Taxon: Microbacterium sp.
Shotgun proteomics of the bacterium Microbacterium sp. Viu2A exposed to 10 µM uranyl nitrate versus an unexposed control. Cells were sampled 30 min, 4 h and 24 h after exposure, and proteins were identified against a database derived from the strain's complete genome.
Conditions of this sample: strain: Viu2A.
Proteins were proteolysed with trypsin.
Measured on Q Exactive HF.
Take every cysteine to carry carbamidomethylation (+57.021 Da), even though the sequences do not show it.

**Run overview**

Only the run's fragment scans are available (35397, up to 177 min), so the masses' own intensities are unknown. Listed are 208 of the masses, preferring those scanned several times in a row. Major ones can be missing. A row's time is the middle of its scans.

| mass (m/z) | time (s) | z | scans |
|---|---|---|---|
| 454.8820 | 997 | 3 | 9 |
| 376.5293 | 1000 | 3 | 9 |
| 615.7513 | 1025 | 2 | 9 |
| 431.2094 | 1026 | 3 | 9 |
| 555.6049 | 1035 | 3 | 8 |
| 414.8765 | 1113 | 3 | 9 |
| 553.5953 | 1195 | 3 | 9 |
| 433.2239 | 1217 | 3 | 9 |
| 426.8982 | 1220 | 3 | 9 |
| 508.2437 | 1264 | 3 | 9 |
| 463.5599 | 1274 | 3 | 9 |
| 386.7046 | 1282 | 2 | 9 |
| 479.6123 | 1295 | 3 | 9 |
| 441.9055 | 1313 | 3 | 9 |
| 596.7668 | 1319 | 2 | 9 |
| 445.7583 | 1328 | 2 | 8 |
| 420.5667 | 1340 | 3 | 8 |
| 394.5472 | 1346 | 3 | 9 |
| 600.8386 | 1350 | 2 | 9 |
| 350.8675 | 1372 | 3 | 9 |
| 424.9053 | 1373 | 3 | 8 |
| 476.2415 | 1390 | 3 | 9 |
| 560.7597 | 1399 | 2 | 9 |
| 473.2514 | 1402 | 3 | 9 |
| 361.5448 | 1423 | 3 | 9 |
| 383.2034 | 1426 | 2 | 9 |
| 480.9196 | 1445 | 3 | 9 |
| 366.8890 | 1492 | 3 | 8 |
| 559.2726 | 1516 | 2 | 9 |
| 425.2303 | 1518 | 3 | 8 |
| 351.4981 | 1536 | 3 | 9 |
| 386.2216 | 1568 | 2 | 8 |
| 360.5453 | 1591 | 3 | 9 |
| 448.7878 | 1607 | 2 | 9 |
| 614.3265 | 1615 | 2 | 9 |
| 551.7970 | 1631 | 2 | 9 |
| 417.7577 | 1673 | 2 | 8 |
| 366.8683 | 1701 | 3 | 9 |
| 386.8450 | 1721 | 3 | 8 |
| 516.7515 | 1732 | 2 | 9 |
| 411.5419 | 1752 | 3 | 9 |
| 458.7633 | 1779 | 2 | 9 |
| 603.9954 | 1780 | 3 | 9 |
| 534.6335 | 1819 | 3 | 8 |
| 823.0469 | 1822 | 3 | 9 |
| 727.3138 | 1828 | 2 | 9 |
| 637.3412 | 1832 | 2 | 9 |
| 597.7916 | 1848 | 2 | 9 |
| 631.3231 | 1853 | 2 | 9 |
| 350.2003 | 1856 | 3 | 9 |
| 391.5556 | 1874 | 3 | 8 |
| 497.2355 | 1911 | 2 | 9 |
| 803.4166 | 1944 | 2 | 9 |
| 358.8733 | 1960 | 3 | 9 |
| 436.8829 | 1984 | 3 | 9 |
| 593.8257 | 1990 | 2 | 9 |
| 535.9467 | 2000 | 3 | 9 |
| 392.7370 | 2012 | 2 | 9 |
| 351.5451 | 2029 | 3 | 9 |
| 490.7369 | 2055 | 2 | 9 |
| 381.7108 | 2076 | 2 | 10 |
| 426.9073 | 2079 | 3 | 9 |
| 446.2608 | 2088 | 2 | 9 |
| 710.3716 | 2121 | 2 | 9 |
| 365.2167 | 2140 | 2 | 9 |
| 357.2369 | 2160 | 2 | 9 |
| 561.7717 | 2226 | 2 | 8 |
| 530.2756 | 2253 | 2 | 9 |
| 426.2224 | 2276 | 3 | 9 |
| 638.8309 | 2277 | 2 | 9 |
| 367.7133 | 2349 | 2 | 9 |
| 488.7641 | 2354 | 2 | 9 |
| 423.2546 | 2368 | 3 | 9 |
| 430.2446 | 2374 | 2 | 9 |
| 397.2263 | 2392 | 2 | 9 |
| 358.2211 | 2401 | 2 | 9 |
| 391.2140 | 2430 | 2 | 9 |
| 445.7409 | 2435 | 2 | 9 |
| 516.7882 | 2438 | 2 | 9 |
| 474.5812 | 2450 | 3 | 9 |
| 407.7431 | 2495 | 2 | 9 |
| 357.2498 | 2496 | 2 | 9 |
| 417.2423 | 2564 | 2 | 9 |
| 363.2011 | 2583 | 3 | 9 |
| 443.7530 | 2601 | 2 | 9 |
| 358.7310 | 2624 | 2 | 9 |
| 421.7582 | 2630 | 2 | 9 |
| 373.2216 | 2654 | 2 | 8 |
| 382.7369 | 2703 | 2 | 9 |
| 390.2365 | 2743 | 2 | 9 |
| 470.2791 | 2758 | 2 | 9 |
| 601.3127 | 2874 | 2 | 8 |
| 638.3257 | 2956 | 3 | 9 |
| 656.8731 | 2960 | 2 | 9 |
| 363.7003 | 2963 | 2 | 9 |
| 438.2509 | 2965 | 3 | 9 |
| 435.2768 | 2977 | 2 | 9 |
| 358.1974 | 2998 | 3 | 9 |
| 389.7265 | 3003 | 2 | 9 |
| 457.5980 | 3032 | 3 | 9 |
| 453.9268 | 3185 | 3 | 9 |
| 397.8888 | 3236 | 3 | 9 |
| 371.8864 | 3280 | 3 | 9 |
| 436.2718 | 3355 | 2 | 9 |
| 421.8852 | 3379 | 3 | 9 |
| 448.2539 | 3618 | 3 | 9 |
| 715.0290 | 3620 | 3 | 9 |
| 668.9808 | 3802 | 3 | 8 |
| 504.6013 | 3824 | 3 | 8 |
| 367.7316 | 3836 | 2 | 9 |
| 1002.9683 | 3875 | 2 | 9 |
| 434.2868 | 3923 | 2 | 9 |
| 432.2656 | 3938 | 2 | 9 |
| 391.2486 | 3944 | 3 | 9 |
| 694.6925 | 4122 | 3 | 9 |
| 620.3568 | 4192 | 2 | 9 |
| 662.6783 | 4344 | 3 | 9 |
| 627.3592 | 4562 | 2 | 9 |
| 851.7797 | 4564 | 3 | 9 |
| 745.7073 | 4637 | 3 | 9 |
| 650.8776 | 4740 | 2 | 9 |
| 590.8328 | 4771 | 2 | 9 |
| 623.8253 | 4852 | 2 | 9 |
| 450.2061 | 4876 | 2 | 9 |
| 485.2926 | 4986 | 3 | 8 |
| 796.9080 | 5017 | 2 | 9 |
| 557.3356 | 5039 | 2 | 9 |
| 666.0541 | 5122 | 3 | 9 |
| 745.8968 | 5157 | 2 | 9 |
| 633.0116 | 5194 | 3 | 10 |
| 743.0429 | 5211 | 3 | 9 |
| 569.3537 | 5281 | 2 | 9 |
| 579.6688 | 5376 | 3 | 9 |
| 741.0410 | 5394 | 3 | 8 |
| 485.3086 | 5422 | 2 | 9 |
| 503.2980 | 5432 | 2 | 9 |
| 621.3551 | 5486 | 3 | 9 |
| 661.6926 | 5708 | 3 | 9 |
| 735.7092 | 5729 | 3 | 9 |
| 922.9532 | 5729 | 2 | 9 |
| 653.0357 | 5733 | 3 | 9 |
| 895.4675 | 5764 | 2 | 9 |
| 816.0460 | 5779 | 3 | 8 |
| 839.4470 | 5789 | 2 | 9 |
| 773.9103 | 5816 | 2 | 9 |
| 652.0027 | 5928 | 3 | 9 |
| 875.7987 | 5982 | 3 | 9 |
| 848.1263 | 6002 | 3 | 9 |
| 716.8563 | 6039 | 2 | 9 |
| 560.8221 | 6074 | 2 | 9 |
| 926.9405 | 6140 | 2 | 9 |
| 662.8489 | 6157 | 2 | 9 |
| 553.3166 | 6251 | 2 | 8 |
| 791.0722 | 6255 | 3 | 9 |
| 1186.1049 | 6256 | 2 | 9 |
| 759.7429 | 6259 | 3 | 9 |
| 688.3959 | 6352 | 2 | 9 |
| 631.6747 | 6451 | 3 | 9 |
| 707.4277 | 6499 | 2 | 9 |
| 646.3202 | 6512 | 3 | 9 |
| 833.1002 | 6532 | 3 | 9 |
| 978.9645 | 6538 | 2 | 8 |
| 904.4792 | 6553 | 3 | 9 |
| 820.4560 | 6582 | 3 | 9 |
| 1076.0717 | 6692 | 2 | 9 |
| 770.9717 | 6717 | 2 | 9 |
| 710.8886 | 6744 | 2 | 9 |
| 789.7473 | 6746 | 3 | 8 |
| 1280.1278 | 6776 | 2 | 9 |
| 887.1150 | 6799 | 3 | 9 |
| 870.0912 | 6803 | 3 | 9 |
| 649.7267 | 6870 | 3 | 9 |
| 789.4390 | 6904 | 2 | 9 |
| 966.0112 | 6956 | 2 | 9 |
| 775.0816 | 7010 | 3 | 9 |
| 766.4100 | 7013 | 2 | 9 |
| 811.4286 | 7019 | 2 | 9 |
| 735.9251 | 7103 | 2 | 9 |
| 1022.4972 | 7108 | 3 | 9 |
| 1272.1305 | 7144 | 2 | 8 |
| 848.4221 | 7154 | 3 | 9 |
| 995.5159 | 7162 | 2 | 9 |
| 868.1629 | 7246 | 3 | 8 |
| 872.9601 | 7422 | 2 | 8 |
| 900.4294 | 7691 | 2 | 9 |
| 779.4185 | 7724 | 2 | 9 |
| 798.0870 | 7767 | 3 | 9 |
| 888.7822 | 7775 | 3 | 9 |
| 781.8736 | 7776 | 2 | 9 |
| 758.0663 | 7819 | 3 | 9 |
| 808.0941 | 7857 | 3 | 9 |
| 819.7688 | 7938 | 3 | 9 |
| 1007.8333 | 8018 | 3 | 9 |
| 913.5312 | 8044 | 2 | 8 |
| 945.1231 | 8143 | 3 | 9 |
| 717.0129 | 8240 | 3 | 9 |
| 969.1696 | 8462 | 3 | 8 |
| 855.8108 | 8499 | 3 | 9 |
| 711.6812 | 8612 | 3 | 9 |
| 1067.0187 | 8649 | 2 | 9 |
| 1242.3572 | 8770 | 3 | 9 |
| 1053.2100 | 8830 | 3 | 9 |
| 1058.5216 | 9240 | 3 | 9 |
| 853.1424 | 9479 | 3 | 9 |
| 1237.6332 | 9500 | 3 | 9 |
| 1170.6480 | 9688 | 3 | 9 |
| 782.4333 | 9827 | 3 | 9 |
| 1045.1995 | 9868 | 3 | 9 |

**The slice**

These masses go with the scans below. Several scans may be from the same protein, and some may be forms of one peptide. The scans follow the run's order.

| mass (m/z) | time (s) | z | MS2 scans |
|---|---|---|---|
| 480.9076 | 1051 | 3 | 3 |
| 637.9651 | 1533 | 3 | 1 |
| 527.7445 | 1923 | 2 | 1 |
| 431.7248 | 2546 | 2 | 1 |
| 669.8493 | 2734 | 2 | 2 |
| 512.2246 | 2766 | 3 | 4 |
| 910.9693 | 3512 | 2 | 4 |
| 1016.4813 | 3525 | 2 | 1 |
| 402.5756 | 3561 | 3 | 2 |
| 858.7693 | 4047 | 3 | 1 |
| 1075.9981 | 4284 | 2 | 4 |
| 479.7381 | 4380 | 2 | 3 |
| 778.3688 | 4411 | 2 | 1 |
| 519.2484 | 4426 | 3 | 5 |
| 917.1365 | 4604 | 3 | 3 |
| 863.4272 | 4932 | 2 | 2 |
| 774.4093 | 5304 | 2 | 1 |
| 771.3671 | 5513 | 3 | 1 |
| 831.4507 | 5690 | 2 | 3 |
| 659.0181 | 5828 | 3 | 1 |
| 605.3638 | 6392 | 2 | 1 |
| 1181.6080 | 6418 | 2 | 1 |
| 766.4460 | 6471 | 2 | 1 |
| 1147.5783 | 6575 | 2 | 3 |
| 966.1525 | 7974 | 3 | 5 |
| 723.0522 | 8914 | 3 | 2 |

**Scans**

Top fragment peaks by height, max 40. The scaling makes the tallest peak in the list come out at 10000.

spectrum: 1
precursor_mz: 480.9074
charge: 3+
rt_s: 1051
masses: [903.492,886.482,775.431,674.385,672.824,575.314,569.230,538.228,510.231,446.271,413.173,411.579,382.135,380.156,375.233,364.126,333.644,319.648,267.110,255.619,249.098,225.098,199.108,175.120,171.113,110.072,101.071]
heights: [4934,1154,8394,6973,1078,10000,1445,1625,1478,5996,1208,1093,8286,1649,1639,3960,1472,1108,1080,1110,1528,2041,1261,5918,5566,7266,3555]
Peptide call: PTDSHQTVEATVR
Confidence: confident
Peak labels: 101.071 = immonium Q, 110.072 = immonium H, 171.113 = a2, 175.120 = y1, 199.108 = b2, 225.098 = int SH, 333.644 = b6++, 375.233 = y3, 446.271 = y4, 510.231 = a5, 538.228 = b5, 575.314 = y5, 674.385 = y6, 775.431 = y7, 903.492 = y8

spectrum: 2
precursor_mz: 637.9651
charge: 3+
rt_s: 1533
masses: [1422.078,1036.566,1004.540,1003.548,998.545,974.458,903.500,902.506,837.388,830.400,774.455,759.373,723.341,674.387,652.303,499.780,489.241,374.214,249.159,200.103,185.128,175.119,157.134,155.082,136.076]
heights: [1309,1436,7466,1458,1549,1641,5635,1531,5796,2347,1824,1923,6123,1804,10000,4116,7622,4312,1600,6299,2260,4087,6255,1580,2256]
Peptide call: LATDRSDASGTNAYDQAR
Confidence: confident
Peak labels: 136.076 = immonium Y, 157.134 = a2, 175.119 = y1, 185.128 = b2, 200.103 = int QA, 374.214 = y3, 489.241 = y4, 652.303 = y5, 723.341 = y6, 759.373 = b7, 830.400 = b8, 837.388 = y7, 974.458 = b10

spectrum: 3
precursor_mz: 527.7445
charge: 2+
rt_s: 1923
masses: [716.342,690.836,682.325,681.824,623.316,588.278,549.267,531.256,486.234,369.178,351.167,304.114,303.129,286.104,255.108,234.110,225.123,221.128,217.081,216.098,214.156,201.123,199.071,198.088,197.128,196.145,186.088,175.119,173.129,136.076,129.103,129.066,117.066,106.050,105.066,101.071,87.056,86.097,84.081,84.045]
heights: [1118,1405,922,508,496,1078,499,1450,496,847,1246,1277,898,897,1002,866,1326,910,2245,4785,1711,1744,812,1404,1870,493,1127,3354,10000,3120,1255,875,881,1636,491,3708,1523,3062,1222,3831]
Peptide call: QLGSYGQSQS
Confidence: probable
Peak labels: 84.045 = immonium Q-NH3, 86.097 = immonium L/I, 101.071 = a1, 106.050 = y1, 136.076 = immonium Y, 186.088 = int GQ, 214.156 = a2, 216.098 = y2-H2O, 217.081 = y2-NH3, 225.123 = b2-NH3, 234.110 = y2, 303.129 = y3-H2O, 304.114 = y3-NH3, 369.178 = b4-NH3, 531.256 = b5-H2O, 549.267 = b5, 588.278 = b6-H2O, 716.342 = b7-H2O

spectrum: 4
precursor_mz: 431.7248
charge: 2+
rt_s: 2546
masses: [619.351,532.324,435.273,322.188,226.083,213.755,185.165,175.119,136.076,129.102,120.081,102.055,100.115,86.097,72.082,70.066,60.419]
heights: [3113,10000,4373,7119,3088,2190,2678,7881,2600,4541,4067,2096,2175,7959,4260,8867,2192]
Peptide call: ENSPLFR
Confidence: confident
Peak labels: 70.066 = immonium P, 86.097 = immonium L/I, 102.055 = a1, 120.081 = immonium F, 175.119 = y1, 226.083 = b2-H2O, 322.188 = y2, 435.273 = y3, 532.324 = y4, 619.351 = y5

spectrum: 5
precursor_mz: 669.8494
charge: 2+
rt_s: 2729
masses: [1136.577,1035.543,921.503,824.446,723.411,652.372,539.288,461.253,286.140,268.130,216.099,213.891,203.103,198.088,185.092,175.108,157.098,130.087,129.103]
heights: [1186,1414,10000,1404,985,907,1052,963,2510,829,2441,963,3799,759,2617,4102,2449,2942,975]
Peptide call: TTTNPTALTAGYK
Confidence: confident
Peak labels: 129.103 = y1-H2O, 130.087 = y1-NH3, 175.108 = a2, 185.092 = b2-H2O, 198.088 = int TN-H2O, 203.103 = b2, 216.099 = int TN, 286.140 = b3-H2O, 461.253 = y9++, 539.288 = y5, 652.372 = y6, 723.411 = y7, 824.446 = y8, 921.503 = y9, 1035.543 = y10, 1136.577 = y11

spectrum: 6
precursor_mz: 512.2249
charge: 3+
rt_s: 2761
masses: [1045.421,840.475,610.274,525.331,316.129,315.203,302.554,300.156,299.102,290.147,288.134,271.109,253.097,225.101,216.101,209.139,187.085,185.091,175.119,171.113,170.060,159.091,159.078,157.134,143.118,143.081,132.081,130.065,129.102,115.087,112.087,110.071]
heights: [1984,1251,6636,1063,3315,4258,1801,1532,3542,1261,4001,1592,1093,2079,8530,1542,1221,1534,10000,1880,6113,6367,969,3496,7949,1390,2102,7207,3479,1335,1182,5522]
Peptide call: WEPSMEEAERDR
Confidence: probable
Peak labels: 112.087 = immonium R-NH3, 159.091 = immonium W, 175.119 = y1, 288.134 = a2, 290.147 = y2, 316.129 = b2, 610.274 = y10++

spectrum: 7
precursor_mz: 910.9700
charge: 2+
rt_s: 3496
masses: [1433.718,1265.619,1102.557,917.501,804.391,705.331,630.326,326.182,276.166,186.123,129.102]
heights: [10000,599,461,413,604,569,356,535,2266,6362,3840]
Peptide call: TTGKPAYNAIVWQDTR
Confidence: probable
Peak labels: 186.123 = int GK, 276.166 = y2, 630.326 = int PAYNAI, 705.331 = y5, 804.391 = y6, 917.501 = y7, 1102.557 = y9, 1265.619 = y10, 1433.718 = y12

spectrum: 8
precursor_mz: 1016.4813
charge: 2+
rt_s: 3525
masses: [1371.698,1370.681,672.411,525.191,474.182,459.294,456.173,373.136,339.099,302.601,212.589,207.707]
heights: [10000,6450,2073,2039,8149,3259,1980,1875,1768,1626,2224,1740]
Peptide call: (ac)-TDNTSTPSDEAAQNVALQK
Confidence: probable
Peak labels: 373.136 = b3, 456.173 = b4-H2O, 459.294 = y4, 474.182 = b4, 672.411 = y6, 1370.681 = y13

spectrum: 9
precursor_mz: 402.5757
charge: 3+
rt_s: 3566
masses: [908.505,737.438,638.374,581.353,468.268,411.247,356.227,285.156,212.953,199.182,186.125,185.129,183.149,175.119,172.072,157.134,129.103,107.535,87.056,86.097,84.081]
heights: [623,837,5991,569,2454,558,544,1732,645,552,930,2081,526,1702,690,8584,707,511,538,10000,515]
Peptide call: ALLGNVGLGHVR
Confidence: confident
Peak labels: 86.097 = immonium L/I, 87.056 = immonium N, 157.134 = a2, 172.072 = int GN, 175.119 = y1, 185.129 = b2, 285.156 = int LGN, 411.247 = y3, 468.268 = y4, 581.353 = y5, 638.374 = y6, 737.438 = y7, 908.505 = y9

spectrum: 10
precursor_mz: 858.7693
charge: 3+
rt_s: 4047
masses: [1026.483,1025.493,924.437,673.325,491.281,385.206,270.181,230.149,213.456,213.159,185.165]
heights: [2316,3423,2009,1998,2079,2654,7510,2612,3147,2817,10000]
Peptide call: IVGLDTKPGATVEMHFQSGDSTGVK
Confidence: possible
Peak labels: 185.165 = a2, 213.159 = b2, 230.149 = int TK, 270.181 = b3, 385.206 = int VGLD, 491.281 = y5, 924.437 = y18++, 1025.493 = y10

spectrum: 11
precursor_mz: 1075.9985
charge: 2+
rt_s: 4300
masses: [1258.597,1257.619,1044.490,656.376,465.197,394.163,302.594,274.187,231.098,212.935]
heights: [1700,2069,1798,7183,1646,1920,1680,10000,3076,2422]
Peptide call: TEYAASDGVNVSDADGPIDVR
Confidence: probable
Peak labels: 231.098 = b2, 274.187 = y2, 394.163 = b3, 465.197 = b4, 656.376 = y6, 1044.490 = y10, 1257.619 = y12

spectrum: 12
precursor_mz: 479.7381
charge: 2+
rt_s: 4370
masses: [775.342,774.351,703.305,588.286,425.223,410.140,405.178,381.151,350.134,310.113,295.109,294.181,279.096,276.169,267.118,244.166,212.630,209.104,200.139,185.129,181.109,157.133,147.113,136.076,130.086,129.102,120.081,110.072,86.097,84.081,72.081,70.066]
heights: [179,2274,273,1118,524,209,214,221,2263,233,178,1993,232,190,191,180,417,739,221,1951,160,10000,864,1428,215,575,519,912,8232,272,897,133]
Peptide call: AIADYMFK
Confidence: confident
Peak labels: 84.081 = immonium K-NH3, 86.097 = immonium L/I, 120.081 = immonium F, 129.102 = y1-H2O, 130.086 = y1-NH3, 136.076 = immonium Y, 147.113 = y1, 157.133 = a2, 185.129 = b2, 267.118 = int YM-CO, 276.169 = y2-H2O, 279.096 = int DY, 294.181 = y2, 295.109 = int YM, 350.134 = int ADY, 410.140 = int DYM, 425.223 = y3, 588.286 = y4, 774.351 = y6

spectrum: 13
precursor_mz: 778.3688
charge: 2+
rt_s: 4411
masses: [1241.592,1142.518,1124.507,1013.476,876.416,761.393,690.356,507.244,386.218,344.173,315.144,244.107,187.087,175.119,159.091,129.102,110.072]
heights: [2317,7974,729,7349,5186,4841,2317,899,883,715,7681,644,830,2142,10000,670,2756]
Peptide call: AGWVEHDASEIWR
Confidence: confident
Peak labels: 110.072 = immonium H, 159.091 = immonium W, 175.119 = y1, 244.107 = int GW, 315.144 = b3, 344.173 = y2-NH3, 507.244 = y8++, 690.356 = y5, 761.393 = y6, 876.416 = y7, 1013.476 = y8, 1124.507 = y9-H2O, 1142.518 = y9, 1241.592 = y10

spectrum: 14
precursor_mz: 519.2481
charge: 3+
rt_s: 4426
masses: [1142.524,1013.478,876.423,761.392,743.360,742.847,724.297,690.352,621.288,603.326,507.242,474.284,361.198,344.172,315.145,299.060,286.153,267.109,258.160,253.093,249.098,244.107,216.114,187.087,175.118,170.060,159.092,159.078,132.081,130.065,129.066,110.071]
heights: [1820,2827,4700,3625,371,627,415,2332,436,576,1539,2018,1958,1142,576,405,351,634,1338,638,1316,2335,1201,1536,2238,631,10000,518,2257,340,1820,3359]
Same neutral mass as scan 13, at another charge and at about the same time. Recurring here: scan 13's b3, y1, y5, y6, y7, y8, y8++ and y9.
Peptide call: AGWVEHDASEIWR
Confidence: confident
Peak labels: 110.071 = immonium H, 129.066 = b2, 159.078 = int AS, 159.092 = immonium W, 175.118 = y1, 216.114 = int GW-CO, 244.107 = int GW, 249.098 = int EH-H2O, 253.093 = int HD, 258.160 = int WV-CO, 267.109 = int EH, 286.153 = int WV, 315.145 = b3, 344.172 = y2-NH3, 361.198 = y2, 474.284 = y3, 507.242 = y8++, 603.326 = y4, 690.352 = y5, 742.847 = y12++, 761.392 = y6, 876.423 = y7, 1013.478 = y8, 1142.524 = y9

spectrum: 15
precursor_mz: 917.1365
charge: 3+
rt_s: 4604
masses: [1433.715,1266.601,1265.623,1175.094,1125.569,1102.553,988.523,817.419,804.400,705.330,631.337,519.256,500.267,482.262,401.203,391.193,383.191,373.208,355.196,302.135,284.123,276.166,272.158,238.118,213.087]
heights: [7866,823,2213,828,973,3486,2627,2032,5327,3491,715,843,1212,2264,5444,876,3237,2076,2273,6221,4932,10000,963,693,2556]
Relative to scan 7, the neutral mass is about 928.46 Da heavier. Shared peaks include scan 7's y2, y5, y6, y9, y10 and y12.
Peptide call: ETAVVWDKTTGKPAYNAIVWQDTR
Confidence: confident
Peak labels: 213.087 = b2-H2O, 272.158 = int TAV, 276.166 = y2, 284.123 = b3-H2O, 302.135 = b3, 373.208 = a4, 383.191 = b4-H2O, 391.193 = y3, 401.203 = b4, 482.262 = b5-H2O, 500.267 = b5, 519.256 = y4, 705.330 = y5, 804.400 = y6, 988.523 = y8, 1102.553 = y9, 1125.569 = y19++, 1175.094 = y20++, 1265.623 = y10, 1433.715 = y12

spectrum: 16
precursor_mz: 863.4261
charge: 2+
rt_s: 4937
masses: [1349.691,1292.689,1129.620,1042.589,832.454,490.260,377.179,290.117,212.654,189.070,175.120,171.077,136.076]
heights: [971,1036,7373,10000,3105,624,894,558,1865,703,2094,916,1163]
Peptide call: GMTSGYSPIGATIISDR
Confidence: confident
Peak labels: 136.076 = immonium Y, 175.120 = y1, 189.070 = b2, 290.117 = b3, 377.179 = y3, 490.260 = y4, 832.454 = y8, 1042.589 = y10, 1129.620 = y11, 1292.689 = y12, 1349.691 = b14

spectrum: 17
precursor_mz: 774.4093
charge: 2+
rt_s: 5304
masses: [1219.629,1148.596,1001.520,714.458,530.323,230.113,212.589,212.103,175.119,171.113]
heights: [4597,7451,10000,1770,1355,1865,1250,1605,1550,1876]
Peptide call: VASAAFGDDALILER
Confidence: confident
Peak labels: 171.113 = b2, 175.119 = y1, 212.103 = int ASA-H2O, 230.113 = int ASA, 530.323 = y4, 714.458 = y6, 1001.520 = y9, 1148.596 = y10, 1219.629 = y11

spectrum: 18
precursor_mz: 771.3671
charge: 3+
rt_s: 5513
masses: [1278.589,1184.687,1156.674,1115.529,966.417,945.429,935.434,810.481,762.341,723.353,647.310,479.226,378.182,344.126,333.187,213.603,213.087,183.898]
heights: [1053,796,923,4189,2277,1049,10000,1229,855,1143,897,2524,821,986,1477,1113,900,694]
Peptide call: LGHTFACTGLGYVPDMITCAK
Confidence: probable
Peak labels: 213.087 = int PD, 344.126 = int PDM, 378.182 = y3, 479.226 = y4, 723.353 = y6, 935.434 = y8, 945.429 = b9, 1115.529 = b11, 1278.589 = b12

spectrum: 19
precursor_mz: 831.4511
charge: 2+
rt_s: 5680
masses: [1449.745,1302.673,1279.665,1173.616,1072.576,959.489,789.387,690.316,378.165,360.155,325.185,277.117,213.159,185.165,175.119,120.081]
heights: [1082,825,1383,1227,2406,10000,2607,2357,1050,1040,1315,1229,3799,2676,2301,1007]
Peptide call: VIFETLGLVNQTGDR
Confidence: confident
Peak labels: 120.081 = immonium F, 175.119 = y1, 185.165 = a2, 213.159 = b2, 277.117 = int FE, 360.155 = int FET-H2O, 378.165 = int FET, 690.316 = y6, 789.387 = y7, 959.489 = y9, 1072.576 = y10, 1173.616 = y11, 1302.673 = y12, 1449.745 = y13

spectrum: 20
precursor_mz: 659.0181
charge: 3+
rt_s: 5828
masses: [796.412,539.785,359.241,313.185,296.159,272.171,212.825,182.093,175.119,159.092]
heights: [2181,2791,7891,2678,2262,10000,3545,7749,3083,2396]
Peptide call: QALAWVIDRDAYVDIAR
Confidence: probable
Peak labels: 159.092 = immonium W, 175.119 = y1, 182.093 = b2-H2O, 296.159 = b3-NH3, 313.185 = b3, 359.241 = y3, 539.785 = y9++, 796.412 = y13++

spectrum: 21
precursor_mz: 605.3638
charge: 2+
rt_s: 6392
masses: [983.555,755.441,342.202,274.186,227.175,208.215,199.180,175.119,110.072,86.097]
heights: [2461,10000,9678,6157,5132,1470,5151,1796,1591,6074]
Peptide call: LLDLPLVGDVR
Confidence: confident
Peak labels: 86.097 = immonium L/I, 175.119 = y1, 199.180 = a2, 227.175 = b2, 274.186 = y2, 342.202 = b3, 755.441 = y7, 983.555 = y9

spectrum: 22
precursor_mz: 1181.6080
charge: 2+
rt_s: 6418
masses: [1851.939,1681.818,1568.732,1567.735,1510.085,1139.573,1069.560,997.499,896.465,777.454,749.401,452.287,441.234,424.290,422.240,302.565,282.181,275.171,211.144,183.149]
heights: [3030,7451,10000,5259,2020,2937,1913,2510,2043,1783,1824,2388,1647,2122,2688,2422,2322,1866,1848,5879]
Peptide call: ETPIAGILGDQQAATFGQAAFQK
Confidence: probable
Peak labels: 183.149 = int PI-CO, 211.144 = int PI, 275.171 = y2, 282.181 = int PIA, 422.240 = y3, 441.234 = b4, 452.287 = int PIAGI, 749.401 = y7, 777.454 = b8-H2O, 896.465 = y8, 997.499 = y9, 1139.573 = y11, 1567.735 = y15, 1851.939 = b19-H2O

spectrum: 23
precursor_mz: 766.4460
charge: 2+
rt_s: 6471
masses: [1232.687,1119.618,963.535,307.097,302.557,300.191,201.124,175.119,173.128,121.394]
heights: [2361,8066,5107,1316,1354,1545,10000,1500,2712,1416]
Peptide call: TVVLGVETNIAFLR
Confidence: probable
Peak labels: 173.128 = a2, 175.119 = y1, 201.124 = b2, 300.191 = b3, 963.535 = y8, 1119.618 = y10, 1232.687 = y11

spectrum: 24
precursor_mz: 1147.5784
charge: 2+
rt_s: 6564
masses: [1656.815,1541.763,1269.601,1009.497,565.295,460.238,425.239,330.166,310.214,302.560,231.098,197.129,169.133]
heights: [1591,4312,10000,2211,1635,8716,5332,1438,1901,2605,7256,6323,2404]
Peptide call: TEVPVLDGTLPYYSDLAPSEK
Confidence: probable
Peak labels: 169.133 = int VP-CO, 197.129 = int VP, 231.098 = b2, 310.214 = int PVL, 330.166 = b3, 425.239 = int EVPV, 460.238 = y4, 1269.601 = y11

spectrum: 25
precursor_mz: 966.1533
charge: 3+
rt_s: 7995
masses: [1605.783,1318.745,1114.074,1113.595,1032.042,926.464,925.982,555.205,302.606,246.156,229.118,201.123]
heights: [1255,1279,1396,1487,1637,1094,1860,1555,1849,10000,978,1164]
Peptide call: VEDNGGVYIVPAFSGLFAPYWRPDAR
Confidence: possible
Peak labels: 201.123 = a2, 229.118 = b2, 246.156 = y2, 555.205 = b6-NH3, 925.982 = y16++, 1032.042 = y18++, 1113.595 = y19++

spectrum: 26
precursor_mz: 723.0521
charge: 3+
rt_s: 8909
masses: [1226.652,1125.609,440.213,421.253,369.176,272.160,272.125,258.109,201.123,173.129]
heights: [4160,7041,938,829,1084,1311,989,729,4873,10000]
Peptide call: SLADAIEAAVTPLEHLDVFR
Confidence: probable
Peak labels: 173.129 = a2, 201.123 = b2, 258.109 = int ADA, 272.125 = int EAA, 272.160 = b3, 369.176 = b4-H2O, 421.253 = y3, 440.213 = b5-H2O, 1125.609 = y9, 1226.652 = y10

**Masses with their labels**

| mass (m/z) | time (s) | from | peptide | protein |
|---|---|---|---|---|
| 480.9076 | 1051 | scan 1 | PTDSHQTVEATVR | Potassium transporter Trk (A0ACD4B6U3) |
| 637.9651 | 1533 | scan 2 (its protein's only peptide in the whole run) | LATDRSDASGTNAYDQAR | xylB (rests on one peptide) |
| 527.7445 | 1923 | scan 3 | QLGSYGQSQS | fbaA |
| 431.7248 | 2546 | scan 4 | ENSPLFR | Aspartate aminotransferase family protein (A0A4Y4B4I8) |
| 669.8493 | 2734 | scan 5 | TTTNPTALTAGYK | M20/M25/M40 family metallo-hydrolase (A0ACD4BAY0) |
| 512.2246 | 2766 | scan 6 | WEPSMEEAERDR | glpK |
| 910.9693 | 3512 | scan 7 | TTGKPAYNAIVWQDTR | glpK |
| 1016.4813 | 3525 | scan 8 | (ac)-TDNTSTPSDEAAQNVALQK | Universal stress protein (A0ACD4B7J3) |
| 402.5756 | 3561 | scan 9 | ALLGNVGLGHVR | purF |
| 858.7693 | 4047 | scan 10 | IVGLDTKPGATVEMHFQSGDSTGVK (uncertain) | DNA modification methylase (A0AAJ5SH53), if the peptide is right |
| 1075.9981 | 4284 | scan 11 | TEYAASDGVNVSDADGPIDVR | DNA modification methylase (A0AAJ5SH53) |
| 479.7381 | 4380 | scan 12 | AIADYMFK | fbaA |
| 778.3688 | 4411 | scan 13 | AGWVEHDASEIWR | glpK |
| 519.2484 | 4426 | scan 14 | AGWVEHDASEIWR | glpK |
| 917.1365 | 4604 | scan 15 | ETAVVWDKTTGKPAYNAIVWQDTR | glpK |
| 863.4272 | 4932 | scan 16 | GMTSGYSPIGATIISDR | Aspartate aminotransferase family protein (A0A4Y4B4I8) |
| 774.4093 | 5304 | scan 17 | VASAAFGDDALILER | a variant or close relative of biotin carboxylase (A0A4Y4B7V8) |
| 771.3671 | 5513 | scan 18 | LGHTFACTGLGYVPDMITCAK | Aspartate aminotransferase family protein (A0A4Y4B4I8) |
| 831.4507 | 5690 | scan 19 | VIFETLGLVNQTGDR | ABC transporter substrate-binding protein (A0ACD4B7I7) |
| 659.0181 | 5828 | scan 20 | QALAWVIDRDAYVDIAR | ABC transporter substrate-binding protein (A0ACD4B7I7) |
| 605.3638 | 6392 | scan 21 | LLDLPLVGDVR | Aspartate aminotransferase family protein (A0A4Y4B4I8) |
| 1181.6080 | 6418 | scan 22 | ETPIAGILGDQQAATFGQAAFQK | glpK |
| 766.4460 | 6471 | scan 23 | TVVLGVETNIAFLR | biotin carboxylase (A0A4Y4B7V8) |
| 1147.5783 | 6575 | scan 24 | TEVPVLDGTLPYYSDLAPSEK | DNA modification methylase (A0AAJ5SH53) |
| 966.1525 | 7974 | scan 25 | VEDNGGVYIVPAFSGLFAPYWRPDAR (uncertain) | glpK, if the peptide is right |
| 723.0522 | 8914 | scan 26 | SLADAIEAAVTPLEHLDVFR | dapE |

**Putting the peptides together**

- Scans 3 and 12: 2 peptides of Fructose-bisphosphate aldolase (fbaA, A0AAD3X654, Microbacterium maritypicum). These scans cover residues 285-292 and 333-342 of its 342 residues.
- Scans 4, 16, 18 and 21: 4 peptides of Aspartate aminotransferase family protein (F6W70_04290, A0A4Y4B4I8, Microbacterium maritypicum). These scans cover residues 274-311, 357-363 and 369-379 of its 464 residues.
- Scans 6, 7, 13, 14, 15 and 22: 5 peptides of Glycerol kinase (glpK, A0AAD4A061, Microbacterium maritypicum). These scans cover residues 41-53, 83-106, 237-259 and 472-483 of its 504 residues. Scan 25 may belong here too.
- Scans 11 and 24: 2 peptides of DNA modification methylase (PWF71_12845, A0AAJ5SH53, Microbacterium maritypicum). These scans cover residues 32-52 and 137-157 of its 179 residues. Scan 10 may belong here too.
- Scans 17 and 23: 2 peptides of biotin carboxylase (MLI01_08580, A0A4Y4B7V8, Microbacterium maritypicum) or of its close relatives.
- Scans 19 and 20: 2 peptides of ABC transporter substrate-binding protein (NMQ05_01785, A0ACD4B7I7, Microbacterium maritypicum). These scans cover residues 70-84 and 300-316 of its 553 residues.